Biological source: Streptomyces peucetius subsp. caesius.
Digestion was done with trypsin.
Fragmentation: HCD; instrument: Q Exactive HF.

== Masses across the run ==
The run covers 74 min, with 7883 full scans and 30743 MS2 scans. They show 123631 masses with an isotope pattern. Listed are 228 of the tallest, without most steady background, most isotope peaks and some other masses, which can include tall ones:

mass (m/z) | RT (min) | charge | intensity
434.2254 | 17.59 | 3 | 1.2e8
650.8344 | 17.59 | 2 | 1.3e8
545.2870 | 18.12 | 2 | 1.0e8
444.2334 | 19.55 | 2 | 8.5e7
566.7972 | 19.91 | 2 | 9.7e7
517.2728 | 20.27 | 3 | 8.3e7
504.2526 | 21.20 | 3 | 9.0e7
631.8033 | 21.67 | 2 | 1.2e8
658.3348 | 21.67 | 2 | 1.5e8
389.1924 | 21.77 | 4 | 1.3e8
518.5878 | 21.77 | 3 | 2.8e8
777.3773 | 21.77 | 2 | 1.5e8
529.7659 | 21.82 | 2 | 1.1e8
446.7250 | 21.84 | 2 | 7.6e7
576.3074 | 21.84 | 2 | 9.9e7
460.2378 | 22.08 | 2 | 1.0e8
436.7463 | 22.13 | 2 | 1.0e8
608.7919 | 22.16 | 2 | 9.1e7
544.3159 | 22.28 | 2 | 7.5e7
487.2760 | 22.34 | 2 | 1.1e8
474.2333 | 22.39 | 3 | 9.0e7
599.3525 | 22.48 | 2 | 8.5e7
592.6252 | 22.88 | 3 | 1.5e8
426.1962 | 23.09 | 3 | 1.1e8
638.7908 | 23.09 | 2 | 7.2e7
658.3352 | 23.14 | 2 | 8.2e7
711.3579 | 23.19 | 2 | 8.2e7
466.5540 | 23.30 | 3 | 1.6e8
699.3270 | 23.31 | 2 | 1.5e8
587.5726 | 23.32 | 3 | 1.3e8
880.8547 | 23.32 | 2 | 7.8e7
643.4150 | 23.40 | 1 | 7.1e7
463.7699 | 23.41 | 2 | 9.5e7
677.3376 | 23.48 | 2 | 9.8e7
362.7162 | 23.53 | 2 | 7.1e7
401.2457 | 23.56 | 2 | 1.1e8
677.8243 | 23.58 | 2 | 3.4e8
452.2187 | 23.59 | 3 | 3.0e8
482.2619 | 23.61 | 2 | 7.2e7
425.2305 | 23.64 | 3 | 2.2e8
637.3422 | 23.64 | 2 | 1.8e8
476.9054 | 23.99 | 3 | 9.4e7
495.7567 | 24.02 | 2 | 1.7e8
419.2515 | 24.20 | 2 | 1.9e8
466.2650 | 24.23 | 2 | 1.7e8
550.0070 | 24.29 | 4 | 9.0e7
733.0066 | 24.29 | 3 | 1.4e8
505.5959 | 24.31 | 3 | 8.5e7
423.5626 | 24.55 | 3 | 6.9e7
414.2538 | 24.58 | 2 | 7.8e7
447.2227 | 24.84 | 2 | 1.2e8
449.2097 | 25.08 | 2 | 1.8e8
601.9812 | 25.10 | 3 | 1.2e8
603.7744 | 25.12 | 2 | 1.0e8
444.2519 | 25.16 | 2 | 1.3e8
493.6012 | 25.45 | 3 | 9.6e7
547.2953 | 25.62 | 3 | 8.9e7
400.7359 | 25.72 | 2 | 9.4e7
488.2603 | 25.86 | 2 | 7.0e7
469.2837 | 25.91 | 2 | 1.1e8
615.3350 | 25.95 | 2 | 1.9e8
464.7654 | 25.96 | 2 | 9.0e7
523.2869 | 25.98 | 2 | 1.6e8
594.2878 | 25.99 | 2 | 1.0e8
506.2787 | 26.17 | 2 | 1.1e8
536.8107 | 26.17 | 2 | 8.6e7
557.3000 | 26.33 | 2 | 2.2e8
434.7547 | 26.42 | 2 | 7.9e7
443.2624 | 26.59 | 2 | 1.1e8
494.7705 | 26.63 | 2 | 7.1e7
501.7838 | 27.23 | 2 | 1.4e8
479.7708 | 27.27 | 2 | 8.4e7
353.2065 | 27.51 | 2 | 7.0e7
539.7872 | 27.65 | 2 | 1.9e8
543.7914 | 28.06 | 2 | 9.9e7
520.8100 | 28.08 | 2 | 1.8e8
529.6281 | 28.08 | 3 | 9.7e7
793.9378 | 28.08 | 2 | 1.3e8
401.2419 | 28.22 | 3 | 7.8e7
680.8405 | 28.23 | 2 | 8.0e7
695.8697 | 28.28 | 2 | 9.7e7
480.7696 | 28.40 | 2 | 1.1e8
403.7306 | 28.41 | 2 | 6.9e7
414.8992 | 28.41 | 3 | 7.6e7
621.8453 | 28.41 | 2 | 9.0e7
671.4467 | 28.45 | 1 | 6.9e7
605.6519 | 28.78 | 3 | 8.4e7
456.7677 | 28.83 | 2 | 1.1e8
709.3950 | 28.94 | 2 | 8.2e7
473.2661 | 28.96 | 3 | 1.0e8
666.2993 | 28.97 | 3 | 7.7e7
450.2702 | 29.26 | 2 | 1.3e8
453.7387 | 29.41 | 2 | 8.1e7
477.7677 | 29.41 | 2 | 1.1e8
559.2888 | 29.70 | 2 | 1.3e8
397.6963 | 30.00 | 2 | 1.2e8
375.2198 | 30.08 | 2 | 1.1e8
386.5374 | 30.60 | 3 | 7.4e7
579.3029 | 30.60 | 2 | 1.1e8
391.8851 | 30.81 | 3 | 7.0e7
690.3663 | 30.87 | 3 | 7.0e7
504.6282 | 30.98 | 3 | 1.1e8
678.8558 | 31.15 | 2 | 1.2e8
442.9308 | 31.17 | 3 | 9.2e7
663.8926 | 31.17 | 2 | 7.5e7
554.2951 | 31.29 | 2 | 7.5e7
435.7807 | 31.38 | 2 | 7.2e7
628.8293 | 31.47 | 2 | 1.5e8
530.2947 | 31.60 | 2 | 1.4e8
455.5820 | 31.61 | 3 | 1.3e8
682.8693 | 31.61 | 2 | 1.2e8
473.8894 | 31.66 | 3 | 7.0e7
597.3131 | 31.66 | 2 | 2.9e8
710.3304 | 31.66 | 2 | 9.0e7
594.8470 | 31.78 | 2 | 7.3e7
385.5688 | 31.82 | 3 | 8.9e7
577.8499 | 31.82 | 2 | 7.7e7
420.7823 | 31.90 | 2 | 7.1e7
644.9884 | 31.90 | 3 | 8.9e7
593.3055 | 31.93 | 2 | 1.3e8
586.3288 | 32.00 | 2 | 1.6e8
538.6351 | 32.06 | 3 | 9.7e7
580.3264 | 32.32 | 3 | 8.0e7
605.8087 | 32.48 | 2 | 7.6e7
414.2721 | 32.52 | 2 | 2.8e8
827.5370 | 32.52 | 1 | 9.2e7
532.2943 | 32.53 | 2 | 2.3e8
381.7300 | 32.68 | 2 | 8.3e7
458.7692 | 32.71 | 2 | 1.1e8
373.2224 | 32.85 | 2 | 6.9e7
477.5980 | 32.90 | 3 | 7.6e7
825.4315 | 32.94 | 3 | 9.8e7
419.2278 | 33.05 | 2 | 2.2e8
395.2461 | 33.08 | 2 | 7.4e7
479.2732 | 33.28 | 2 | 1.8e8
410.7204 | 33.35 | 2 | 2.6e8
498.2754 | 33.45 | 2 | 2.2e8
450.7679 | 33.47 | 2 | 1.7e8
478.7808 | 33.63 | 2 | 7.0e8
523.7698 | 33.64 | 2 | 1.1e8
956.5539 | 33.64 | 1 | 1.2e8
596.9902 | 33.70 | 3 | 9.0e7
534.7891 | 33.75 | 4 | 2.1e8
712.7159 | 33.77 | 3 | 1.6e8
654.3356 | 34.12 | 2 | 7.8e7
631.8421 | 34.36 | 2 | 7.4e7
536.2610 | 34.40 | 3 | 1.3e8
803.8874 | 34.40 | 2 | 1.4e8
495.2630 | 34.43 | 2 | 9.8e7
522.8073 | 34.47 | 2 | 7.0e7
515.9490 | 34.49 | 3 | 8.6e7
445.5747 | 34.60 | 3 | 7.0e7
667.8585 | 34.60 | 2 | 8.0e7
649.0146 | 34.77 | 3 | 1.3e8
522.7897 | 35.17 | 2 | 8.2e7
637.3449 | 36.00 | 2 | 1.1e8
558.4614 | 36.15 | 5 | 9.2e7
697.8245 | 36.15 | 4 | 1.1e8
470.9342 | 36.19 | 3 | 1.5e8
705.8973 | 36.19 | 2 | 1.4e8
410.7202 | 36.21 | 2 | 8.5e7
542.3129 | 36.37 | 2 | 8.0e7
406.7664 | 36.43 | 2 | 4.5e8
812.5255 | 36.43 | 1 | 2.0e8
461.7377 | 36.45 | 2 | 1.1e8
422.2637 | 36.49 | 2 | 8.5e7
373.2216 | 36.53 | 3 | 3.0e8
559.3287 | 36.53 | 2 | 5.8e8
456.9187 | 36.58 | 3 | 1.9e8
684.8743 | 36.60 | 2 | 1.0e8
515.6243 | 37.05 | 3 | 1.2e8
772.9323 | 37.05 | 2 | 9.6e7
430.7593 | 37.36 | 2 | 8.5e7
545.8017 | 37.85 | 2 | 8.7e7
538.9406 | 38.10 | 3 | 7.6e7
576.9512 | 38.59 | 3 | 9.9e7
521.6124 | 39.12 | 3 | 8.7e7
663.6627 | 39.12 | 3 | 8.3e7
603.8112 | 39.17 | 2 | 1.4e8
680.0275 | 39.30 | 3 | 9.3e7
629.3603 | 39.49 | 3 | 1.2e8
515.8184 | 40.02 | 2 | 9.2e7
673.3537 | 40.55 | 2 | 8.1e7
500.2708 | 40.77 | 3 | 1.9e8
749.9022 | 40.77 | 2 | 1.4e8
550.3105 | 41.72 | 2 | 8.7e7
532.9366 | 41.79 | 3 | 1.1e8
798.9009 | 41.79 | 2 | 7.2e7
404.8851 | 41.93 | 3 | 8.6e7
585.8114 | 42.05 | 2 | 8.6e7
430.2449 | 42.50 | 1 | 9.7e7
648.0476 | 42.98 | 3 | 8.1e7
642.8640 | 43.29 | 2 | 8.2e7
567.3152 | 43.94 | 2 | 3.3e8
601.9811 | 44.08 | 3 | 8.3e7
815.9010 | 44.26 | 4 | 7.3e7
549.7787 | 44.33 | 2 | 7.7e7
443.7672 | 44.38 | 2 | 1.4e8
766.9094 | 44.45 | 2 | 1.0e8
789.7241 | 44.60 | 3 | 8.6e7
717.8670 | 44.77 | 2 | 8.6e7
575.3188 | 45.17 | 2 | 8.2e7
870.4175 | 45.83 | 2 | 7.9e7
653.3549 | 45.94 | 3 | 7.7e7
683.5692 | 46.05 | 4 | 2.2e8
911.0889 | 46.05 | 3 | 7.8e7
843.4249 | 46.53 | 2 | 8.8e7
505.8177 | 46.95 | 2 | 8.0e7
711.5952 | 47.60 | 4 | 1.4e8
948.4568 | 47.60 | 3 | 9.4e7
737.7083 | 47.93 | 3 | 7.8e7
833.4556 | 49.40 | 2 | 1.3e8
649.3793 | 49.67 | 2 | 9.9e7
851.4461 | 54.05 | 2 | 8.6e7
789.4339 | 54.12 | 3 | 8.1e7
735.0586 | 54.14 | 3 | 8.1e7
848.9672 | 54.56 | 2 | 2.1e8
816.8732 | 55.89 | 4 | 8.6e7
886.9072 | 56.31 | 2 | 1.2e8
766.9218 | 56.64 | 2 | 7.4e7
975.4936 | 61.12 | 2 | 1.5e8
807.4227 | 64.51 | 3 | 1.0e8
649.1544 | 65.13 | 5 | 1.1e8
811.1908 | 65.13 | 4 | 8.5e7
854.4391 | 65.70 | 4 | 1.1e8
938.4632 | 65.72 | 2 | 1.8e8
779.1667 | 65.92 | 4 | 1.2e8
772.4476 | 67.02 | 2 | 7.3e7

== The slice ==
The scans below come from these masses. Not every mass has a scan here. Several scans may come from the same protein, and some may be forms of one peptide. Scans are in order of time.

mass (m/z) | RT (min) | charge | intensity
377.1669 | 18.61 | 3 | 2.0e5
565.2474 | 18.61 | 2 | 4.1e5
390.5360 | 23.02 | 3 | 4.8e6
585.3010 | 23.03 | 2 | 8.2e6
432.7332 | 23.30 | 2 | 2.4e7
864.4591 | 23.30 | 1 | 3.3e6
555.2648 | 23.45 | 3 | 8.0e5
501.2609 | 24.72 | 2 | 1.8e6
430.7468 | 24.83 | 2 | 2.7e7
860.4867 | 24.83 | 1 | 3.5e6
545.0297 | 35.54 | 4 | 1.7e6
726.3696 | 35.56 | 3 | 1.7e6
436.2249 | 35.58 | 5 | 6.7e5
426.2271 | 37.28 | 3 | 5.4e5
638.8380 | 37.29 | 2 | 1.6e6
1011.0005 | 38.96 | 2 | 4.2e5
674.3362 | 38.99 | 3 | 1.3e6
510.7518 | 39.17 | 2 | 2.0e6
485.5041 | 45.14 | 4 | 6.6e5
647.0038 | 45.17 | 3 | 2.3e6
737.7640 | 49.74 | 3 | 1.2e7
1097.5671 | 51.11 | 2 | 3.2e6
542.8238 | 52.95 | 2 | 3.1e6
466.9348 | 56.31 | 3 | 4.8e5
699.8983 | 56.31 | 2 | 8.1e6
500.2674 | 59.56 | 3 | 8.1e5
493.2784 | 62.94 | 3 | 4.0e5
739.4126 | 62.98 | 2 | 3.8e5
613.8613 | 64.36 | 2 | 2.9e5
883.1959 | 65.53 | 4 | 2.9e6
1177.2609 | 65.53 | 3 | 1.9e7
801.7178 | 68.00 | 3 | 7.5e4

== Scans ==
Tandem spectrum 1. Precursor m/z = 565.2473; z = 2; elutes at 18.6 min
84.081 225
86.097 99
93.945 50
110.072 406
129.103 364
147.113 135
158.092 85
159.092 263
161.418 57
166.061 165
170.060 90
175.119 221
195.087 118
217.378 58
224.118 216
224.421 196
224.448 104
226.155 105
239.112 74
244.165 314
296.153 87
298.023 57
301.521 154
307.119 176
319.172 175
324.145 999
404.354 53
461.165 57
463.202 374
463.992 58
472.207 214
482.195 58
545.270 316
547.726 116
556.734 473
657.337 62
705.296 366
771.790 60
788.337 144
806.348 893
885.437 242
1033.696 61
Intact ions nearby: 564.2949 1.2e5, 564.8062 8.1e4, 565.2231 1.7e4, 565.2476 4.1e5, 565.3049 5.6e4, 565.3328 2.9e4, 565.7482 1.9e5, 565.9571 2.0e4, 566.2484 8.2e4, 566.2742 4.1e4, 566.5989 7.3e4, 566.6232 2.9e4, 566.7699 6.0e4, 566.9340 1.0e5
Call: WHTC(cam)PESGR 0.99
Protein: Vitamin B12-dependent ribonucleotide reductase (OGH68_27705, A0ABY6ICZ3)
Peak labels:
110.072 H immonium
158.092 y1-NH3
159.092 W immonium
175.119 y1
239.112 int(HT)
296.153 a2
319.172 y3
324.145 b2
463.202 y8-H2O^2
472.207 y8^2
545.270 y5
556.734 p-NH3^2
705.296 y6
788.337 y7-H2O
806.348 y7

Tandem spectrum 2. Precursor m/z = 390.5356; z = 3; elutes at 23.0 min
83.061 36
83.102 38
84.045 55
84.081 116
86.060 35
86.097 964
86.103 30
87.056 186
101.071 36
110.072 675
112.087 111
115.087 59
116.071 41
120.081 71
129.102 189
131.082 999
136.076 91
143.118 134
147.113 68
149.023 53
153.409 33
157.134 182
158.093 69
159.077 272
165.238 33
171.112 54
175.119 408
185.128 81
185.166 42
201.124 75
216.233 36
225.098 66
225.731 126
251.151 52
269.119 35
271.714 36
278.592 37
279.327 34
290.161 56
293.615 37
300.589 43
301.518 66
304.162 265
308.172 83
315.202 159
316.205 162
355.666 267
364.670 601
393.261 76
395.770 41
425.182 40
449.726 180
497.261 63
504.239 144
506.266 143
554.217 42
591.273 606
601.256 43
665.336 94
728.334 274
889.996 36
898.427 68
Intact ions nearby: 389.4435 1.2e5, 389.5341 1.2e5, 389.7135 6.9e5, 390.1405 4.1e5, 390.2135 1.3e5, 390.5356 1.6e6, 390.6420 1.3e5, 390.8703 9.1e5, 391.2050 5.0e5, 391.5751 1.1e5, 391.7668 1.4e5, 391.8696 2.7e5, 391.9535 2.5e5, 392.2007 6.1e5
Call: SALGIHSAEER 0.99
Protein: Vitamin B12-dependent ribonucleotide reductase (OGH68_27705, A0ABY6ICZ3)
Peak labels:
84.045 E-H2O immonium
86.097 L/I immonium
110.072 H immonium
112.087 R-NH3 immonium
131.082 a2
143.118 int(LG-CO)
157.134 int(AL-CO)
158.093 y1-NH3
159.077 b2
171.112 int(LG)
175.119 y1
185.128 int(AL)
225.098 int(HS)
251.151 int(IH)
304.162 y2
308.172 int(GIH)
355.666 y6-H2O^2
364.670 y6^2
425.182 int(HSAE)
449.726 y8^2
497.261 y9-H2O^2
504.239 y4
506.266 y9^2
591.273 y5
728.334 y6

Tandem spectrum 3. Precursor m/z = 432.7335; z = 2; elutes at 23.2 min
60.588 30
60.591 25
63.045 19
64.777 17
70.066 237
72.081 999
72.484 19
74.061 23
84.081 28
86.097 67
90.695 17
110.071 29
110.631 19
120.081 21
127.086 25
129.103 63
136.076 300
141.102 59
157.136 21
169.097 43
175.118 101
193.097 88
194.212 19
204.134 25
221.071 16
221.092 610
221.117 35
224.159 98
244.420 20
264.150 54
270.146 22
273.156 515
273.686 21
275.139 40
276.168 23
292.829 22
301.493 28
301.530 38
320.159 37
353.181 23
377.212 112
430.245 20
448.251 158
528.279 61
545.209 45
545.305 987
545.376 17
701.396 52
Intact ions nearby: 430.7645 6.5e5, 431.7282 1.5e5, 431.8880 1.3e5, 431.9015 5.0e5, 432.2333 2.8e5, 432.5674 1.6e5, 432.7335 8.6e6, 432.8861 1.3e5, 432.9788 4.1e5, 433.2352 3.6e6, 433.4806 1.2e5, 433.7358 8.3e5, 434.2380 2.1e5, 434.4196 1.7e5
Call: YGVPATTR 0.99
Peak labels:
70.066 P immonium
72.081 V immonium
74.061 T immonium
136.076 Y immonium
141.102 int(PA-CO)
169.097 int(PA)
175.118 y1
193.097 a2
221.092 b2
264.150 y5-H2O^2
270.146 int(PAT)
273.156 y5^2
276.168 y2
320.159 b3
377.212 y3
430.245 y4-H2O
448.251 y4
528.279 y5-NH3
545.305 y5
701.396 y7

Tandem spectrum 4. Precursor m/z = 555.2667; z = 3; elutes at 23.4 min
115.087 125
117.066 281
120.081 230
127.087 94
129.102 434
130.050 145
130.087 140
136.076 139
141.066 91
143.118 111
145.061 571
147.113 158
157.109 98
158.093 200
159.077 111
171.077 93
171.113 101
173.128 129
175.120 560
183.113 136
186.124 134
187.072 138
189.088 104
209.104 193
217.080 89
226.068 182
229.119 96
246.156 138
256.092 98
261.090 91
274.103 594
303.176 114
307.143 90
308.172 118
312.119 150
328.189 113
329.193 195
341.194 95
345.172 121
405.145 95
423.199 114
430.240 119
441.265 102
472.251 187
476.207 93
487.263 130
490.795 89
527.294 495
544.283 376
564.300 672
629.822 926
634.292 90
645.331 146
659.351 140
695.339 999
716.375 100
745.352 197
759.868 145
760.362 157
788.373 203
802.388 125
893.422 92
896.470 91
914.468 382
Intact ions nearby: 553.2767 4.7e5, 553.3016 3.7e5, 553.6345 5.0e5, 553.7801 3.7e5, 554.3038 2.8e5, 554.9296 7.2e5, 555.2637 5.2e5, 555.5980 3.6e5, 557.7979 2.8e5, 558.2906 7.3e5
Call: no peptide assigned

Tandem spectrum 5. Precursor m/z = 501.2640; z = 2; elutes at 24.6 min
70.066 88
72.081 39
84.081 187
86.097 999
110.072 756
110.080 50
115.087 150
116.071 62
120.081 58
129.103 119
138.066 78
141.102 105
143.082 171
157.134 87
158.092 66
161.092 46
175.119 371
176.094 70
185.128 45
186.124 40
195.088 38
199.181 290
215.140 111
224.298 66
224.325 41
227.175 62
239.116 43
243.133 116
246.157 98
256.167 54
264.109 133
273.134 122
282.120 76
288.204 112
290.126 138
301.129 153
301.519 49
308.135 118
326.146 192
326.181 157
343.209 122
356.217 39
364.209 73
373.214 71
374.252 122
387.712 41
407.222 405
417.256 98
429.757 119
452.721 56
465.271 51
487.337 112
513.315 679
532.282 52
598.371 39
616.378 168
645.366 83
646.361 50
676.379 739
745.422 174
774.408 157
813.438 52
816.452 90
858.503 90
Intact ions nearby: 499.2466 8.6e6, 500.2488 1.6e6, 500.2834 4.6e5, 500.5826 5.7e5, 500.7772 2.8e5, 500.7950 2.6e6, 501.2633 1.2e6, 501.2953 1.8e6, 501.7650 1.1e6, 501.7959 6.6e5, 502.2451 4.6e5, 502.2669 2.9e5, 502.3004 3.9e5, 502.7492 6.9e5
Call: STHYGLPAR 0.99
Peak labels:
70.066 P immonium
86.097 L/I immonium
110.072 H immonium
158.092 y1-NH3
161.092 a2
175.119 y1
239.116 int(TH)
246.157 y2
273.134 int(HY-CO)
301.129 int(HY)
308.135 b3-H2O
326.146 b3
326.181 y3-NH3
343.209 y3
407.222 y7^2
513.315 y5
676.379 y6
813.438 y7

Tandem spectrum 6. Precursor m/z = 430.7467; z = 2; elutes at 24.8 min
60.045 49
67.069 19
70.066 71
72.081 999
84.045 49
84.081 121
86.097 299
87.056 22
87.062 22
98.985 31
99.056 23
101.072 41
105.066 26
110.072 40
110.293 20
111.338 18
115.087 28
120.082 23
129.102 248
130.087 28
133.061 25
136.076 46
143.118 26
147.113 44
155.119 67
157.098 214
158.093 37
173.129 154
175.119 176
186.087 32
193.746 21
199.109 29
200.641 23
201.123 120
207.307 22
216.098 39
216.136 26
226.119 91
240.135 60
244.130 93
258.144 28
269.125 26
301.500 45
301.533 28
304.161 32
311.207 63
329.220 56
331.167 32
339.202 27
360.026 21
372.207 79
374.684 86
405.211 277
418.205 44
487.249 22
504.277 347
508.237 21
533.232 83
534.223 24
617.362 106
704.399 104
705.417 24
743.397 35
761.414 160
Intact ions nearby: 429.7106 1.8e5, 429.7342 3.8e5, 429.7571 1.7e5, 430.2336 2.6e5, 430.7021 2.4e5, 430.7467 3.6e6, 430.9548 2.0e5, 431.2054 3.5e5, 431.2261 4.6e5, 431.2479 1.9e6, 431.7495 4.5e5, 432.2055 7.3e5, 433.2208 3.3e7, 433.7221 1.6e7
Call: VGSLVTER 0.99
Peak labels:
60.045 S immonium
72.081 V immonium
84.045 E-H2O immonium
86.097 L/I immonium
129.102 a2
157.098 b2
158.093 y1-NH3
173.129 int(SL-CO)
175.119 y1
201.123 int(SL)
216.136 a3
226.119 b3-H2O
240.135 int(GSL-H2O)
244.130 b3
258.144 int(GSL)
304.161 y2
339.202 b4-H2O
372.207 y7-H2O^2
405.211 y3
487.249 y4-NH3
504.277 y4
617.362 y5
704.399 y6
743.397 y7-H2O
761.414 y7

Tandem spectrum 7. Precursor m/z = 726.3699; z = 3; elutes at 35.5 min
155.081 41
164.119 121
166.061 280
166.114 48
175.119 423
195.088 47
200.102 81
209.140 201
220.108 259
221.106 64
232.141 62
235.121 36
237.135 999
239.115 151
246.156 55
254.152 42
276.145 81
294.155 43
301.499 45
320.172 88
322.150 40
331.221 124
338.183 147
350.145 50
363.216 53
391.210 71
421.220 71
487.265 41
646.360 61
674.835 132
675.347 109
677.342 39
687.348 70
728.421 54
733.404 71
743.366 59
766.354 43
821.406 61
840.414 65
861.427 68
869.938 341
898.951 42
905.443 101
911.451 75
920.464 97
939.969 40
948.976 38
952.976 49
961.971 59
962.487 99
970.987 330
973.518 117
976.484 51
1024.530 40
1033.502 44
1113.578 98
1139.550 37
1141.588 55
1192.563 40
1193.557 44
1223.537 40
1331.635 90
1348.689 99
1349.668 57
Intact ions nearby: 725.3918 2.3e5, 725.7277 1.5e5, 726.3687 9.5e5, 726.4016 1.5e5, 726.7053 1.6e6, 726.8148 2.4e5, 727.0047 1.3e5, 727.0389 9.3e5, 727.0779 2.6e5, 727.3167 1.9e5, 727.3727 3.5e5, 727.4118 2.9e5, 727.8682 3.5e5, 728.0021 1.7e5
Call: VHTTPGVHPYDEVVWERR 0.99
Protein: Vitamin B12-dependent ribonucleotide reductase (OGH68_27705, A0ABY6ICZ3)
Peak labels:
155.081 int(PG)
166.114 y2^2
175.119 y1
209.140 a2
221.106 int(HT-H2O)
235.121 int(HP)
237.135 b2
239.115 int(HT)
254.152 int(PGV)
294.155 int(GVH)
320.172 b3-H2O
331.221 y2
338.183 b3
391.210 int(PGVH)
421.220 b4-H2O
487.265 y7^2
674.835 y10^2
743.366 y11^2
821.406 y13^2
861.427 y14-NH3^2
869.938 y14^2
911.451 y15-H2O^2
920.464 y15^2
961.971 y16-H2O^2
970.987 y16^2
973.518 y7
1331.635 y10-NH3

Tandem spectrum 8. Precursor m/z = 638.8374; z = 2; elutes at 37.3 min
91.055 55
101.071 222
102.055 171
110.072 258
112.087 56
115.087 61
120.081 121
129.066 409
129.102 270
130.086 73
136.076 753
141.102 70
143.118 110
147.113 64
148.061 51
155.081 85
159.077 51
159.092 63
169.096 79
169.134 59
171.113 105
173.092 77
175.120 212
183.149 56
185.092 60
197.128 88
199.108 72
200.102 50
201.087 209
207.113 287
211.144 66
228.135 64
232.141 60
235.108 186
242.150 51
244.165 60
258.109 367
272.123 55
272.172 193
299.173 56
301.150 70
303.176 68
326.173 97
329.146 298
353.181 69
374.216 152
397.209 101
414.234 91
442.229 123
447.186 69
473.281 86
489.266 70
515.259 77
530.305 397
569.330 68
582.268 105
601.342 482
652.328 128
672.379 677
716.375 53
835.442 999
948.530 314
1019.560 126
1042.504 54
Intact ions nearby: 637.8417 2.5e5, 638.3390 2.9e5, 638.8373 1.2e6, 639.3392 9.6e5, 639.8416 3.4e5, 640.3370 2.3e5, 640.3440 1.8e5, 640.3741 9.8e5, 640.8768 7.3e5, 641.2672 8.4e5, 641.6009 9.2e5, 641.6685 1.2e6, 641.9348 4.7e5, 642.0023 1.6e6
Call: GAEALYAAGVAARG 0.99
Peak labels:
101.071 a2
102.055 E immonium
112.087 R-NH3 immonium
129.066 b2
136.076 Y immonium
143.118 int(VA-CO)
171.113 int(VA)
173.092 int(AE-CO)
200.102 int(AAG)
201.087 int(AE)
207.113 int(YA-CO)
228.135 int(AGV)
232.141 y2
235.108 int(YA)
242.150 int(VAA)
258.109 b3
272.123 int(AEA)
299.173 int(AAGV)
301.150 a4
303.176 y3
329.146 b4
374.216 y4
414.234 a5
442.229 b5
473.281 y5
530.305 y6
601.342 y7
672.379 y8
835.442 y9
948.530 y10
1019.560 y11

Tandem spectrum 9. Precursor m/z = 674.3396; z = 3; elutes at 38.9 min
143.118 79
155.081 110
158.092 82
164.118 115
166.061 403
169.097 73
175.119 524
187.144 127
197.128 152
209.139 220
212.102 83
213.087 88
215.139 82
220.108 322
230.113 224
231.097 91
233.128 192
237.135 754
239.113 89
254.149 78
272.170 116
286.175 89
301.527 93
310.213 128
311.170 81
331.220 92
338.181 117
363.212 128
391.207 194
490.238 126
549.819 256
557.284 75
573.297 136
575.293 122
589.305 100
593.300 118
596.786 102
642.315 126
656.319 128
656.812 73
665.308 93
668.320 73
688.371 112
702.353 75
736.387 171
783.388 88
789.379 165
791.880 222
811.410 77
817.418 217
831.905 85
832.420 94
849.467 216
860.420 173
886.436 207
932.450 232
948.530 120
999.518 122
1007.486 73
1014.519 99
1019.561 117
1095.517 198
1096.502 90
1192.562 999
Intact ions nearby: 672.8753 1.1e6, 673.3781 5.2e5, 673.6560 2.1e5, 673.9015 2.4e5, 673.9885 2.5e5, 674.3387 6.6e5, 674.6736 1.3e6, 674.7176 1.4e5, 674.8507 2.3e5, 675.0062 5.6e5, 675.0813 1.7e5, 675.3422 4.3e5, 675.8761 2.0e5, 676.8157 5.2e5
Against scan 7, this peptide measures about 156.09 Da lighter. Recurring here: scan 7's b2, b3 and y1. Shifted by that mass, divided by the ion's charge: scan 7's y7 to 817.418 (y6 here), y10^2 to 596.786 (y9^2 here), y11^2 to 665.308 (y10^2 here), y14^2 to 791.880 (y13^2 here).
Call: VHTTPGVHPYDEVVWER 0.90
Protein: Vitamin B12-dependent ribonucleotide reductase (OGH68_27705, A0ABY6ICZ3)
Peak labels:
155.081 int(PG)
158.092 y1-NH3
175.119 y1
209.139 a2
237.135 b2
239.113 int(HT)
254.149 int(PGV)
338.181 b3
391.207 int(PGVH)
490.238 y3
575.293 b6-H2O
589.305 y4
593.300 b6
596.786 y9^2
656.319 y10-H2O^2
656.812 y10-NH3^2
665.308 y10^2
668.320 p-H2O^3
688.371 y5
783.388 y13-NH3^2
791.880 y13^2
811.410 b8-H2O
817.418 y6
932.450 y7
1095.517 y8
1192.562 y9

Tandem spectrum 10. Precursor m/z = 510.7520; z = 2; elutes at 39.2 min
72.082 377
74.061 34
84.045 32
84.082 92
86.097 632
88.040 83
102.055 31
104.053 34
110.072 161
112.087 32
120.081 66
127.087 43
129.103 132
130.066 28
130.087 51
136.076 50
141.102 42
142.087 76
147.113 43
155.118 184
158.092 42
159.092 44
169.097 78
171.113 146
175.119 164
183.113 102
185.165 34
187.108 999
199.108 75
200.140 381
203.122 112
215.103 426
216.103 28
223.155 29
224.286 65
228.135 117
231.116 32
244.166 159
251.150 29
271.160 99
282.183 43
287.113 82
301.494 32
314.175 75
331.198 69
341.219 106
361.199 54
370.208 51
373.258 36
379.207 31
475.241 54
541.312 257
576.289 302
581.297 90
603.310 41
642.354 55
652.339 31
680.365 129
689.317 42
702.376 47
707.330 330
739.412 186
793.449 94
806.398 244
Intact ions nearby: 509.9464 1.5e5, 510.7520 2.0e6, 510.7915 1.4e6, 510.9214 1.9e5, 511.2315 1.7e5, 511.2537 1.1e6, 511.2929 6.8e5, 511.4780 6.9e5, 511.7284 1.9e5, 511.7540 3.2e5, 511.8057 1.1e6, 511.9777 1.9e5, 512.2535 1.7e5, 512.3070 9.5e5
Call: DVVMTNWR 0.99
Protein: Vitamin B12-dependent ribonucleotide reductase (OGH68_27705, A0ABY6ICZ3)
Peak labels:
72.082 V immonium
74.061 T immonium
88.040 a1
104.053 M immonium
112.087 R-NH3 immonium
158.092 y1-NH3
159.092 W immonium
175.119 y1
187.108 a2
203.122 int(VM-CO)
215.103 b2
231.116 int(VM)
314.175 b3
361.199 y2
475.241 y3
576.289 y4
689.317 y5-H2O
707.330 y5
806.398 y6
Probably co-isolated: NLLVSYSPK (2+), giving y1 147.113, b2 228.135, y2 244.166, y3 331.198, b3 341.219, y5 581.297, y6 680.365, y7 793.449

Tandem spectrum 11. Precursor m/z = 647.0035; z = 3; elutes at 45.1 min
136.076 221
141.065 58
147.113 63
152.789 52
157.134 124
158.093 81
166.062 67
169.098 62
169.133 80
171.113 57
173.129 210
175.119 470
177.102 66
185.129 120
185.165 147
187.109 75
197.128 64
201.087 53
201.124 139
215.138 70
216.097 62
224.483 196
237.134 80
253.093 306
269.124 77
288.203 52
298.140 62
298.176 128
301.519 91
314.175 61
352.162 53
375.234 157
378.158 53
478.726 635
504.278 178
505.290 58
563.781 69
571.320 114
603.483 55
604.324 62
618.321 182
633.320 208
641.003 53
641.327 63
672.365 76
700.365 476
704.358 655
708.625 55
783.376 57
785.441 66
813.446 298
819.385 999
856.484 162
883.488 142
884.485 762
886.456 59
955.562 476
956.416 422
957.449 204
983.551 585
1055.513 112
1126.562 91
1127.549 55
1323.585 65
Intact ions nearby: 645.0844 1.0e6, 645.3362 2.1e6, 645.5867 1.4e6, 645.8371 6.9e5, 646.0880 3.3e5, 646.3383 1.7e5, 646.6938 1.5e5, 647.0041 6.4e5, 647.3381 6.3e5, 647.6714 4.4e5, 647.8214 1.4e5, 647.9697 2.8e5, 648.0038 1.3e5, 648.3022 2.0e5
Call: ERLTAELAVHDAEESLR 0.99
Peak labels:
157.134 int(LA-CO)
158.093 y1-NH3
171.113 int(AV)
173.129 int(SL-CO)
175.119 y1
185.129 int(LA)
197.128 int(LT-H2O)
201.087 int(AE)
201.124 int(SL)
215.138 int(LT)
237.134 int(VH)
253.093 int(HD)
269.124 b2-NH3
288.203 y2
352.162 int(VHD)
375.234 y3
478.726 y8^2
504.278 y4
563.781 y10^2
571.320 b5
618.321 b11^2
633.320 y5
641.003 p-H2O^3
641.327 p-NH3^3
672.365 a6
700.365 b6
704.358 y6
813.446 b7
819.385 y7
856.484 a8
884.485 b8
955.562 a9
983.551 b9
1055.513 y9

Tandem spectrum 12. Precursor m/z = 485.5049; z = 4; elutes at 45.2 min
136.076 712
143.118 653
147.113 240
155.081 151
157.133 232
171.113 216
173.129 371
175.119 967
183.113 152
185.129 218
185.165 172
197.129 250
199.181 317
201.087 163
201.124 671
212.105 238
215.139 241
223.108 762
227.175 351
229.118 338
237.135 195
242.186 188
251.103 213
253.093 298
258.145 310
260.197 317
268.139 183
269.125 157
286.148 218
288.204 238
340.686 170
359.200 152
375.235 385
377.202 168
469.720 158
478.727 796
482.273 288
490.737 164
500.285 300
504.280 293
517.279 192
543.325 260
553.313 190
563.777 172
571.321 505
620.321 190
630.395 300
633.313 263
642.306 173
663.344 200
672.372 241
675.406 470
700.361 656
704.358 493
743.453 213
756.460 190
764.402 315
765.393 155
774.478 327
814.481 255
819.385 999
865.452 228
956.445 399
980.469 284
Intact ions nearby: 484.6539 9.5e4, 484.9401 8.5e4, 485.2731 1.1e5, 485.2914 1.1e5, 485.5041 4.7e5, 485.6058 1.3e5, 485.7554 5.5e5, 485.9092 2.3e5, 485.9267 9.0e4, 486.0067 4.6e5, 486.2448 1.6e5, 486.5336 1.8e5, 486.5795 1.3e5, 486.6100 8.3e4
The same neutral mass as scan 11, in a different charge state and at about the same time. The peaks in common include scan 11's y1, y2, y3, y4, y6, y7, y8^2 and y10^2.
Call: ERLTAELAVHDAEESLR 0.99
Peak labels:
175.119 y1
268.139 b2-H2O
269.125 b2-NH3
286.148 b2
288.204 y2
375.235 y3
469.720 y8-H2O^2
478.727 y8^2
482.273 b4-H2O
500.285 b4
504.280 y4
543.325 a5
553.313 b5-H2O
563.777 y10^2
571.321 b5
620.321 y11^2
672.372 a6
700.361 b6
704.358 y6
819.385 y7
956.445 y8

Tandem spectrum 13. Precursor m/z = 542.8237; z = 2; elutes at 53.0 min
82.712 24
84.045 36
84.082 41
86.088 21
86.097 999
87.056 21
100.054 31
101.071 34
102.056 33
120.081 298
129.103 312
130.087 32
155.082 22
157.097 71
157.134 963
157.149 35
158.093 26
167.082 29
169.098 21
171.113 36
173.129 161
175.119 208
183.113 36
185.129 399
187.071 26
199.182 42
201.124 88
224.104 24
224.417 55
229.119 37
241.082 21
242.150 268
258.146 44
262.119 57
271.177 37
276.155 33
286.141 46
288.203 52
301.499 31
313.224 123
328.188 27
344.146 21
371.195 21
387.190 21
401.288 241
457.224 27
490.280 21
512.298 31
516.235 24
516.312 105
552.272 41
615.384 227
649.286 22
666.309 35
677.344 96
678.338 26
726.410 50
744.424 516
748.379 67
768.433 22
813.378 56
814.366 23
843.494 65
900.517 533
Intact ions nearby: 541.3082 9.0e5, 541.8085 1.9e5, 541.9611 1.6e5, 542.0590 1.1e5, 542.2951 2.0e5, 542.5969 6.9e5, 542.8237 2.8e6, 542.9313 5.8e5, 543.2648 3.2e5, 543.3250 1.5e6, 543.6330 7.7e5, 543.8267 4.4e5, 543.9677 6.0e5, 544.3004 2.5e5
Call: ALGVEVDLLR 0.99
Peak labels:
84.045 E-H2O immonium
86.097 L/I immonium
102.056 E immonium
129.103 int(GV-CO)
157.097 int(GV)
157.134 a2
158.093 y1-NH3
171.113 int(LG)
175.119 y1
185.129 b2
201.124 int(VE-CO)
229.119 int(VE)
242.150 b3
271.177 y2-NH3
286.141 int(GVE)
288.203 y2
328.188 int(VEV)
344.146 int(EVD)
401.288 y3
516.312 y4
615.384 y5
726.410 y6-H2O
744.424 y6
843.494 y7
900.517 y8

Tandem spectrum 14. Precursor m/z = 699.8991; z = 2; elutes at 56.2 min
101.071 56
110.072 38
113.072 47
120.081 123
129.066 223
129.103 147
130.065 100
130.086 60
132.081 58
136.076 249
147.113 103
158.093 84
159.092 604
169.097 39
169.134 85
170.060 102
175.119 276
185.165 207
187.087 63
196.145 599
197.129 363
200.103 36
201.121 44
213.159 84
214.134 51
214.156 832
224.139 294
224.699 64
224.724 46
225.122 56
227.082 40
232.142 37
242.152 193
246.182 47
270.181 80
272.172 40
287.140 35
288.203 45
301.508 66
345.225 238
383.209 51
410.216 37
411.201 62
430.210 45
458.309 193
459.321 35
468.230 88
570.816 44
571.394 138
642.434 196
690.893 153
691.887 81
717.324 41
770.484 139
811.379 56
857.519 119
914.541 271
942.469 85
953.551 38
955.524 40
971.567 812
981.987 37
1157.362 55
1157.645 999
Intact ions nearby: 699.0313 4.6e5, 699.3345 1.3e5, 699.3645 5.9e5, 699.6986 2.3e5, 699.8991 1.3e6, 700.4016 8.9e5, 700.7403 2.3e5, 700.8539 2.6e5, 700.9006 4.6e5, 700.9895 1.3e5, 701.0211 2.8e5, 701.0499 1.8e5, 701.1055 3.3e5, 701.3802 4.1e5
Call: QIWGGSQALLGLR 0.99
Peak labels:
101.071 a1
158.093 y1-NH3
159.092 W immonium
175.119 y1
200.103 int(QA)
214.156 a2
224.139 b2-H2O
225.122 b2-NH3
242.152 b2
288.203 y2
345.225 y3
410.216 b3-H2O
411.201 b3-NH3
458.309 y4
468.230 b4-NH3
570.816 y11-NH3^2
571.394 y5
642.434 y6
690.893 p-H2O^2
770.484 y7
811.379 b8-NH3
857.519 y8
914.541 y9
953.551 y10-H2O
971.567 y10
1157.645 y11

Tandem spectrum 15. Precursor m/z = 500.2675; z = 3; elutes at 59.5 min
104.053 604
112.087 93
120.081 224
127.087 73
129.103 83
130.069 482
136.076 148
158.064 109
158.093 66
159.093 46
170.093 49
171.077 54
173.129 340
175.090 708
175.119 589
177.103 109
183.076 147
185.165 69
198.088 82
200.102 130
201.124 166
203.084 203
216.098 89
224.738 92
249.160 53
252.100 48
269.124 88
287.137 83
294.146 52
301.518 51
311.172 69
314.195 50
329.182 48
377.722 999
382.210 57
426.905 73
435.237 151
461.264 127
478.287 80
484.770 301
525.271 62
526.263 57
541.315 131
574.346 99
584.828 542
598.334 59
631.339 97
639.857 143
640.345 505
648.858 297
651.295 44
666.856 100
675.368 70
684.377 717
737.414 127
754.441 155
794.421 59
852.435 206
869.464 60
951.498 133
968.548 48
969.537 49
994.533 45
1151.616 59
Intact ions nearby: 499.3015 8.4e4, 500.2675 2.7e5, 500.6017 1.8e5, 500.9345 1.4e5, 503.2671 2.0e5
Call: MAQSIVDYIFRR 0.99
Protein: Vitamin B12-dependent ribonucleotide reductase (OGH68_27705, A0ABY6ICZ3)
Peak labels:
104.053 M immonium
112.087 R-NH3 immonium
120.081 F immonium
136.076 Y immonium
158.093 y1-NH3
173.129 int(SI-CO)
175.090 a2
175.119 y1
198.088 int(QS-H2O)
200.102 int(AQ)
201.124 int(SI)
203.084 b2
216.098 int(QS)
269.124 int(AQS-H2O)
287.137 int(AQS)
311.172 int(QSI-H2O)
314.195 y2-NH3
329.182 int(QSI)
377.722 y5^2
435.237 y6^2
461.264 y3-NH3
478.287 y3
484.770 y7^2
541.315 y8^2
574.346 y4-NH3
584.828 y9^2
639.857 y10-H2O^2
640.345 y10-NH3^2
648.858 y10^2
675.368 y11-H2O^2
684.377 y11^2
737.414 y5-NH3
754.441 y5
852.435 y6-NH3
869.464 y6
951.498 y7-NH3
968.548 y7
1151.616 y9-NH3

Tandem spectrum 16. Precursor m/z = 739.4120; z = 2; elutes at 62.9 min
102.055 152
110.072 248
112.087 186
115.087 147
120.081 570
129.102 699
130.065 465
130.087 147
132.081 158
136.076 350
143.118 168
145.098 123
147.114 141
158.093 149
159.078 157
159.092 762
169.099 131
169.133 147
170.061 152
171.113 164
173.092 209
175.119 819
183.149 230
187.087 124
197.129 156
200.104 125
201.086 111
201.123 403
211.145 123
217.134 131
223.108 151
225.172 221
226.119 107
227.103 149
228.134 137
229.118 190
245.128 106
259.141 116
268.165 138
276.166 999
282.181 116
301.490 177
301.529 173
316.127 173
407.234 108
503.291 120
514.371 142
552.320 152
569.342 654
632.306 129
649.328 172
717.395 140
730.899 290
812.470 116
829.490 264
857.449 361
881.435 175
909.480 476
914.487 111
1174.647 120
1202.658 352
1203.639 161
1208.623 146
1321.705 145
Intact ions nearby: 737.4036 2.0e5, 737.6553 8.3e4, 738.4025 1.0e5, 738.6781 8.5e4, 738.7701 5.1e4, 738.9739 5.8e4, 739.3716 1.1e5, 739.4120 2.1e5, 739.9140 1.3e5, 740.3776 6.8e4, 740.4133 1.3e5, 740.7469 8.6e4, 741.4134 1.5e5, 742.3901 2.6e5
Call: RLALDFLPFETR 0.99
Protein: Vitamin B12-dependent ribonucleotide reductase (OGH68_27705, A0ABY6ICZ3)
Peak labels:
102.055 E immonium
112.087 R-NH3 immonium
120.081 F immonium
158.093 y1-NH3
175.119 y1
259.141 y2-NH3
276.166 y2
552.320 b5-NH3
569.342 b5
632.306 y5-NH3
649.328 y5
730.899 p-NH3^2
812.470 b7-NH3
829.490 b7
909.480 y7
1202.658 b10
1208.623 y10
1321.705 y11

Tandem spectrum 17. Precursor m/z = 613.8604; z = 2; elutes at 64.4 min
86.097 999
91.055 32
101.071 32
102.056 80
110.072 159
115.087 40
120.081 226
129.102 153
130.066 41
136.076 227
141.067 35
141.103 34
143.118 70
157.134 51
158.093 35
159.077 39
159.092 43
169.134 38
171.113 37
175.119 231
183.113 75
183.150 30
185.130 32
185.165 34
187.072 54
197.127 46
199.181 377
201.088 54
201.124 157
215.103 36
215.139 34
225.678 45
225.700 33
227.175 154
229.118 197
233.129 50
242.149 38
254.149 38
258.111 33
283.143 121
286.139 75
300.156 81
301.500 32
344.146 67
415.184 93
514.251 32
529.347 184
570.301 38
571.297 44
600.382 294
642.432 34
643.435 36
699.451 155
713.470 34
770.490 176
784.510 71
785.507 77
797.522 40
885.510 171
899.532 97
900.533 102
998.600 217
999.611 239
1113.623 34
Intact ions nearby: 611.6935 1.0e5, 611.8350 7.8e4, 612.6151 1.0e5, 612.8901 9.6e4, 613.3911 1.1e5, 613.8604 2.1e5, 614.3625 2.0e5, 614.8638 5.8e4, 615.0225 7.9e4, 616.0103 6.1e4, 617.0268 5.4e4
Call: LDLDAVAGILAR 0.99
Peak labels:
86.097 L/I immonium
143.118 int(AV-CO)
157.134 int(LA-CO)
158.093 y1-NH3
159.077 int(DA-CO)
171.113 int(AV)
175.119 y1
185.130 int(LA)
187.072 int(DA)
199.181 int(IL-CO)
201.124 a2
227.175 int(IL)
229.118 b2
242.149 int(AVA)
286.139 int(DAV)
300.156 int(LDA)
344.146 int(DLD)
415.184 int(DLDA)
529.347 y5
600.382 y6
699.451 y7
770.490 y8
885.510 y9
998.600 y10
999.611 y10 M+1
1113.623 y11

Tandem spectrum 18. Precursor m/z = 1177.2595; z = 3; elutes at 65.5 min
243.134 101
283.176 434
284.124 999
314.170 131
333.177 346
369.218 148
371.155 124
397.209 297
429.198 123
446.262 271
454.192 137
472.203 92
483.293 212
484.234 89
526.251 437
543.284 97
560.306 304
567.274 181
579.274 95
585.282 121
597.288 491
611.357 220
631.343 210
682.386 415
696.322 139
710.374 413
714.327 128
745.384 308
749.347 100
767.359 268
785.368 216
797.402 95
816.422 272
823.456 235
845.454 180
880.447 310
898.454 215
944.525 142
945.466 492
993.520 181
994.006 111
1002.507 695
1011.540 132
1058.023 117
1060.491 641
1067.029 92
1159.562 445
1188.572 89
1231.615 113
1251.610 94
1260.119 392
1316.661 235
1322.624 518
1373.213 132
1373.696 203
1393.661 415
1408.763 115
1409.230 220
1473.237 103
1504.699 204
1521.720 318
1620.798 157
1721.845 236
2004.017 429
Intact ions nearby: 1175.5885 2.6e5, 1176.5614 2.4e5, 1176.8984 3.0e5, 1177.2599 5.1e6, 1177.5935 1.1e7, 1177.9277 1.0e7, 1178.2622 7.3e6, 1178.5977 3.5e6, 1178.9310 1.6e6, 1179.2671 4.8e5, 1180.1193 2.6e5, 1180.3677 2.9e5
Call: TSPADLEALLGSEIEPGKTVQAYVDEANANLGEK 0.99
Peak labels:
243.134 int(LE)
283.176 int(PGK)
284.124 int(PAD)
314.170 int(LEA)
333.177 y3
371.155 int(SPAD)
397.209 int(PADL)
429.198 int(ADLE)
446.262 y4
454.192 b5-H2O
472.203 b5
483.293 int(PGKTV)
526.251 int(PADLE)
543.284 y5-NH3
560.306 y5
567.274 b6-H2O
597.288 int(PADLEA)
631.343 y6
696.322 b7-H2O
714.327 b7
745.384 y7
767.359 b8-H2O
785.368 b8
816.422 y8
880.447 b9-H2O
898.454 b9
945.466 y9
993.520 b10-H2O
1002.507 y19^2
1011.540 b10
1058.023 y20-H2O^2
1060.491 y10
1067.029 y20^2
1159.562 y11
1231.615 y23^2
1251.610 y24-NH3^2
1260.119 y24^2
1316.661 y25^2
1322.624 y12
1373.213 y26^2
1393.661 y13
1473.237 y28^2
1504.699 y14-NH3
1521.720 y14
1620.798 y15
1721.845 y16
2004.017 y19

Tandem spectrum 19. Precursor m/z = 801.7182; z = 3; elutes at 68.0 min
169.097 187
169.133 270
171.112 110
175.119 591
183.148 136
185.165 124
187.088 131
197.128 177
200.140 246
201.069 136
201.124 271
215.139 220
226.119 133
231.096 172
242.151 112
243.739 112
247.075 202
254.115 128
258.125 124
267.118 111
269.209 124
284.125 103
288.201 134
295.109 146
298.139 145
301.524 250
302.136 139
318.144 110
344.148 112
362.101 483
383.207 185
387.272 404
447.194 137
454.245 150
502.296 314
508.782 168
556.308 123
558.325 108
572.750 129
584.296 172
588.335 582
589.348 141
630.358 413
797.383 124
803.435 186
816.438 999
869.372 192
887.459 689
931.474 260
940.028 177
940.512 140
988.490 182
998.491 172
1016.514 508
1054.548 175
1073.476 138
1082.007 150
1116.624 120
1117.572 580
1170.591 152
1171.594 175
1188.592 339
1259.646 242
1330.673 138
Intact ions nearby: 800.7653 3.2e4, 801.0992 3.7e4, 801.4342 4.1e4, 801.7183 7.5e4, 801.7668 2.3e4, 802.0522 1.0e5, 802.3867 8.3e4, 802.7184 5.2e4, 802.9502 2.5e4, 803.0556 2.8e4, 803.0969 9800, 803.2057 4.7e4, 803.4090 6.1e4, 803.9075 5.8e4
Call: MDDLDTPVWAAATEAWQDVLR 0.50; MDDLDTPVWAAATEAWQDVIR 0.50
Leucine and isoleucine cannot be told apart here.
Protein: Vitamin B12-dependent ribonucleotide reductase (OGH68_27705, A0ABY6ICZ3)
Peak labels (best match):
169.133 int(PV-CO)
175.119 y1
197.128 int(PV)
231.096 int(TE)
247.075 b2
258.125 int(WA)
284.125 int(ATE-H2O)
288.201 y2
302.136 int(ATE)
344.148 int(DDL)
362.101 b3
383.207 int(PVW)
387.272 y3
454.245 int(PVWA)
502.296 y4
630.358 y5
816.438 y6
869.372 b8-H2O
887.459 y7
998.491 y8-H2O
1016.514 y8
1073.476 b9
1117.572 y9
1170.591 y10-H2O
1171.594 y10-H2O M+1
1188.592 y10
1259.646 y11
1330.673 y12

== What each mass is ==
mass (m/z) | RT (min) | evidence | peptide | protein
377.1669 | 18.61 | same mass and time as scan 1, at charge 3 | WHTC(cam)PESGR | Vitamin B12-dependent ribonucleotide reductase (A0ABY6ICZ3)
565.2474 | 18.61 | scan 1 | WHTC(cam)PESGR | Vitamin B12-dependent ribonucleotide reductase (A0ABY6ICZ3)
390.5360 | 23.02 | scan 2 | SALGIHSAEER | Vitamin B12-dependent ribonucleotide reductase (A0ABY6ICZ3)
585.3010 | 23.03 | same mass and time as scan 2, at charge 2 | SALGIHSAEER | Vitamin B12-dependent ribonucleotide reductase (A0ABY6ICZ3)
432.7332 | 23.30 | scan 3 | YGVPATTR | -
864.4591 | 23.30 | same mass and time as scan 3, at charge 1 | YGVPATTR | -
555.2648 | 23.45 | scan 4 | unlabelled | -
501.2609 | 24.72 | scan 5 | STHYGLPAR | -
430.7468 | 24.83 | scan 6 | VGSLVTER | -
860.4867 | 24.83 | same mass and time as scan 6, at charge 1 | VGSLVTER | -
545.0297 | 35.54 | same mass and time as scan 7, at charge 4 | VHTTPGVHPYDEVVWERR | Vitamin B12-dependent ribonucleotide reductase (A0ABY6ICZ3)
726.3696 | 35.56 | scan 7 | VHTTPGVHPYDEVVWERR | Vitamin B12-dependent ribonucleotide reductase (A0ABY6ICZ3)
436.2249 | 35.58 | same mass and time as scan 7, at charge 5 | VHTTPGVHPYDEVVWERR | Vitamin B12-dependent ribonucleotide reductase (A0ABY6ICZ3)
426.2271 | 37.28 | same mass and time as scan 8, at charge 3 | GAEALYAAGVAARG | -
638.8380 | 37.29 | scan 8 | GAEALYAAGVAARG | -
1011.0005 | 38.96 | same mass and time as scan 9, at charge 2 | VHTTPGVHPYDEVVWER | Vitamin B12-dependent ribonucleotide reductase (A0ABY6ICZ3)
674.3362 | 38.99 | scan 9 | VHTTPGVHPYDEVVWER | Vitamin B12-dependent ribonucleotide reductase (A0ABY6ICZ3)
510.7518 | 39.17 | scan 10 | DVVMTNWR | Vitamin B12-dependent ribonucleotide reductase (A0ABY6ICZ3)
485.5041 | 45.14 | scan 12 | ERLTAELAVHDAEESLR | -
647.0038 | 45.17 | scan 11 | ERLTAELAVHDAEESLR | -
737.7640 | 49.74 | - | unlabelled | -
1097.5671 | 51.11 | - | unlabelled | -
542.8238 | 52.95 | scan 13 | ALGVEVDLLR | -
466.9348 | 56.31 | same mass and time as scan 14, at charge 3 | QIWGGSQALLGLR | -
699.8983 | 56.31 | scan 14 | QIWGGSQALLGLR | -
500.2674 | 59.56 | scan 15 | MAQSIVDYIFRR | Vitamin B12-dependent ribonucleotide reductase (A0ABY6ICZ3)
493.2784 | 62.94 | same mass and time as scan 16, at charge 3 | RLALDFLPFETR | Vitamin B12-dependent ribonucleotide reductase (A0ABY6ICZ3)
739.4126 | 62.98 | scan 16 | RLALDFLPFETR | Vitamin B12-dependent ribonucleotide reductase (A0ABY6ICZ3)
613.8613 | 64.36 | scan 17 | LDLDAVAGILAR | -
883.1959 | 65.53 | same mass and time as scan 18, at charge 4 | TSPADLEALLGSEIEPGKTVQAYVDEANANLGEK | -
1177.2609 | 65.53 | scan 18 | TSPADLEALLGSEIEPGKTVQAYVDEANANLGEK | -
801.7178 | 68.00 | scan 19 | MDDLDTPVWAAATEAWQDVLR (I or L uncertain) | Vitamin B12-dependent ribonucleotide reductase (A0ABY6ICZ3)

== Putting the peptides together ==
- Scans 1, 2, 7, 9, 10, 15, 16 and 19: 8 peptides of Vitamin B12-dependent ribonucleotide reductase (OGH68_27705, A0ABY6ICZ3). These scans cover residues 28-53, 351-359, 517-537 and 834-867 of its 960 residues.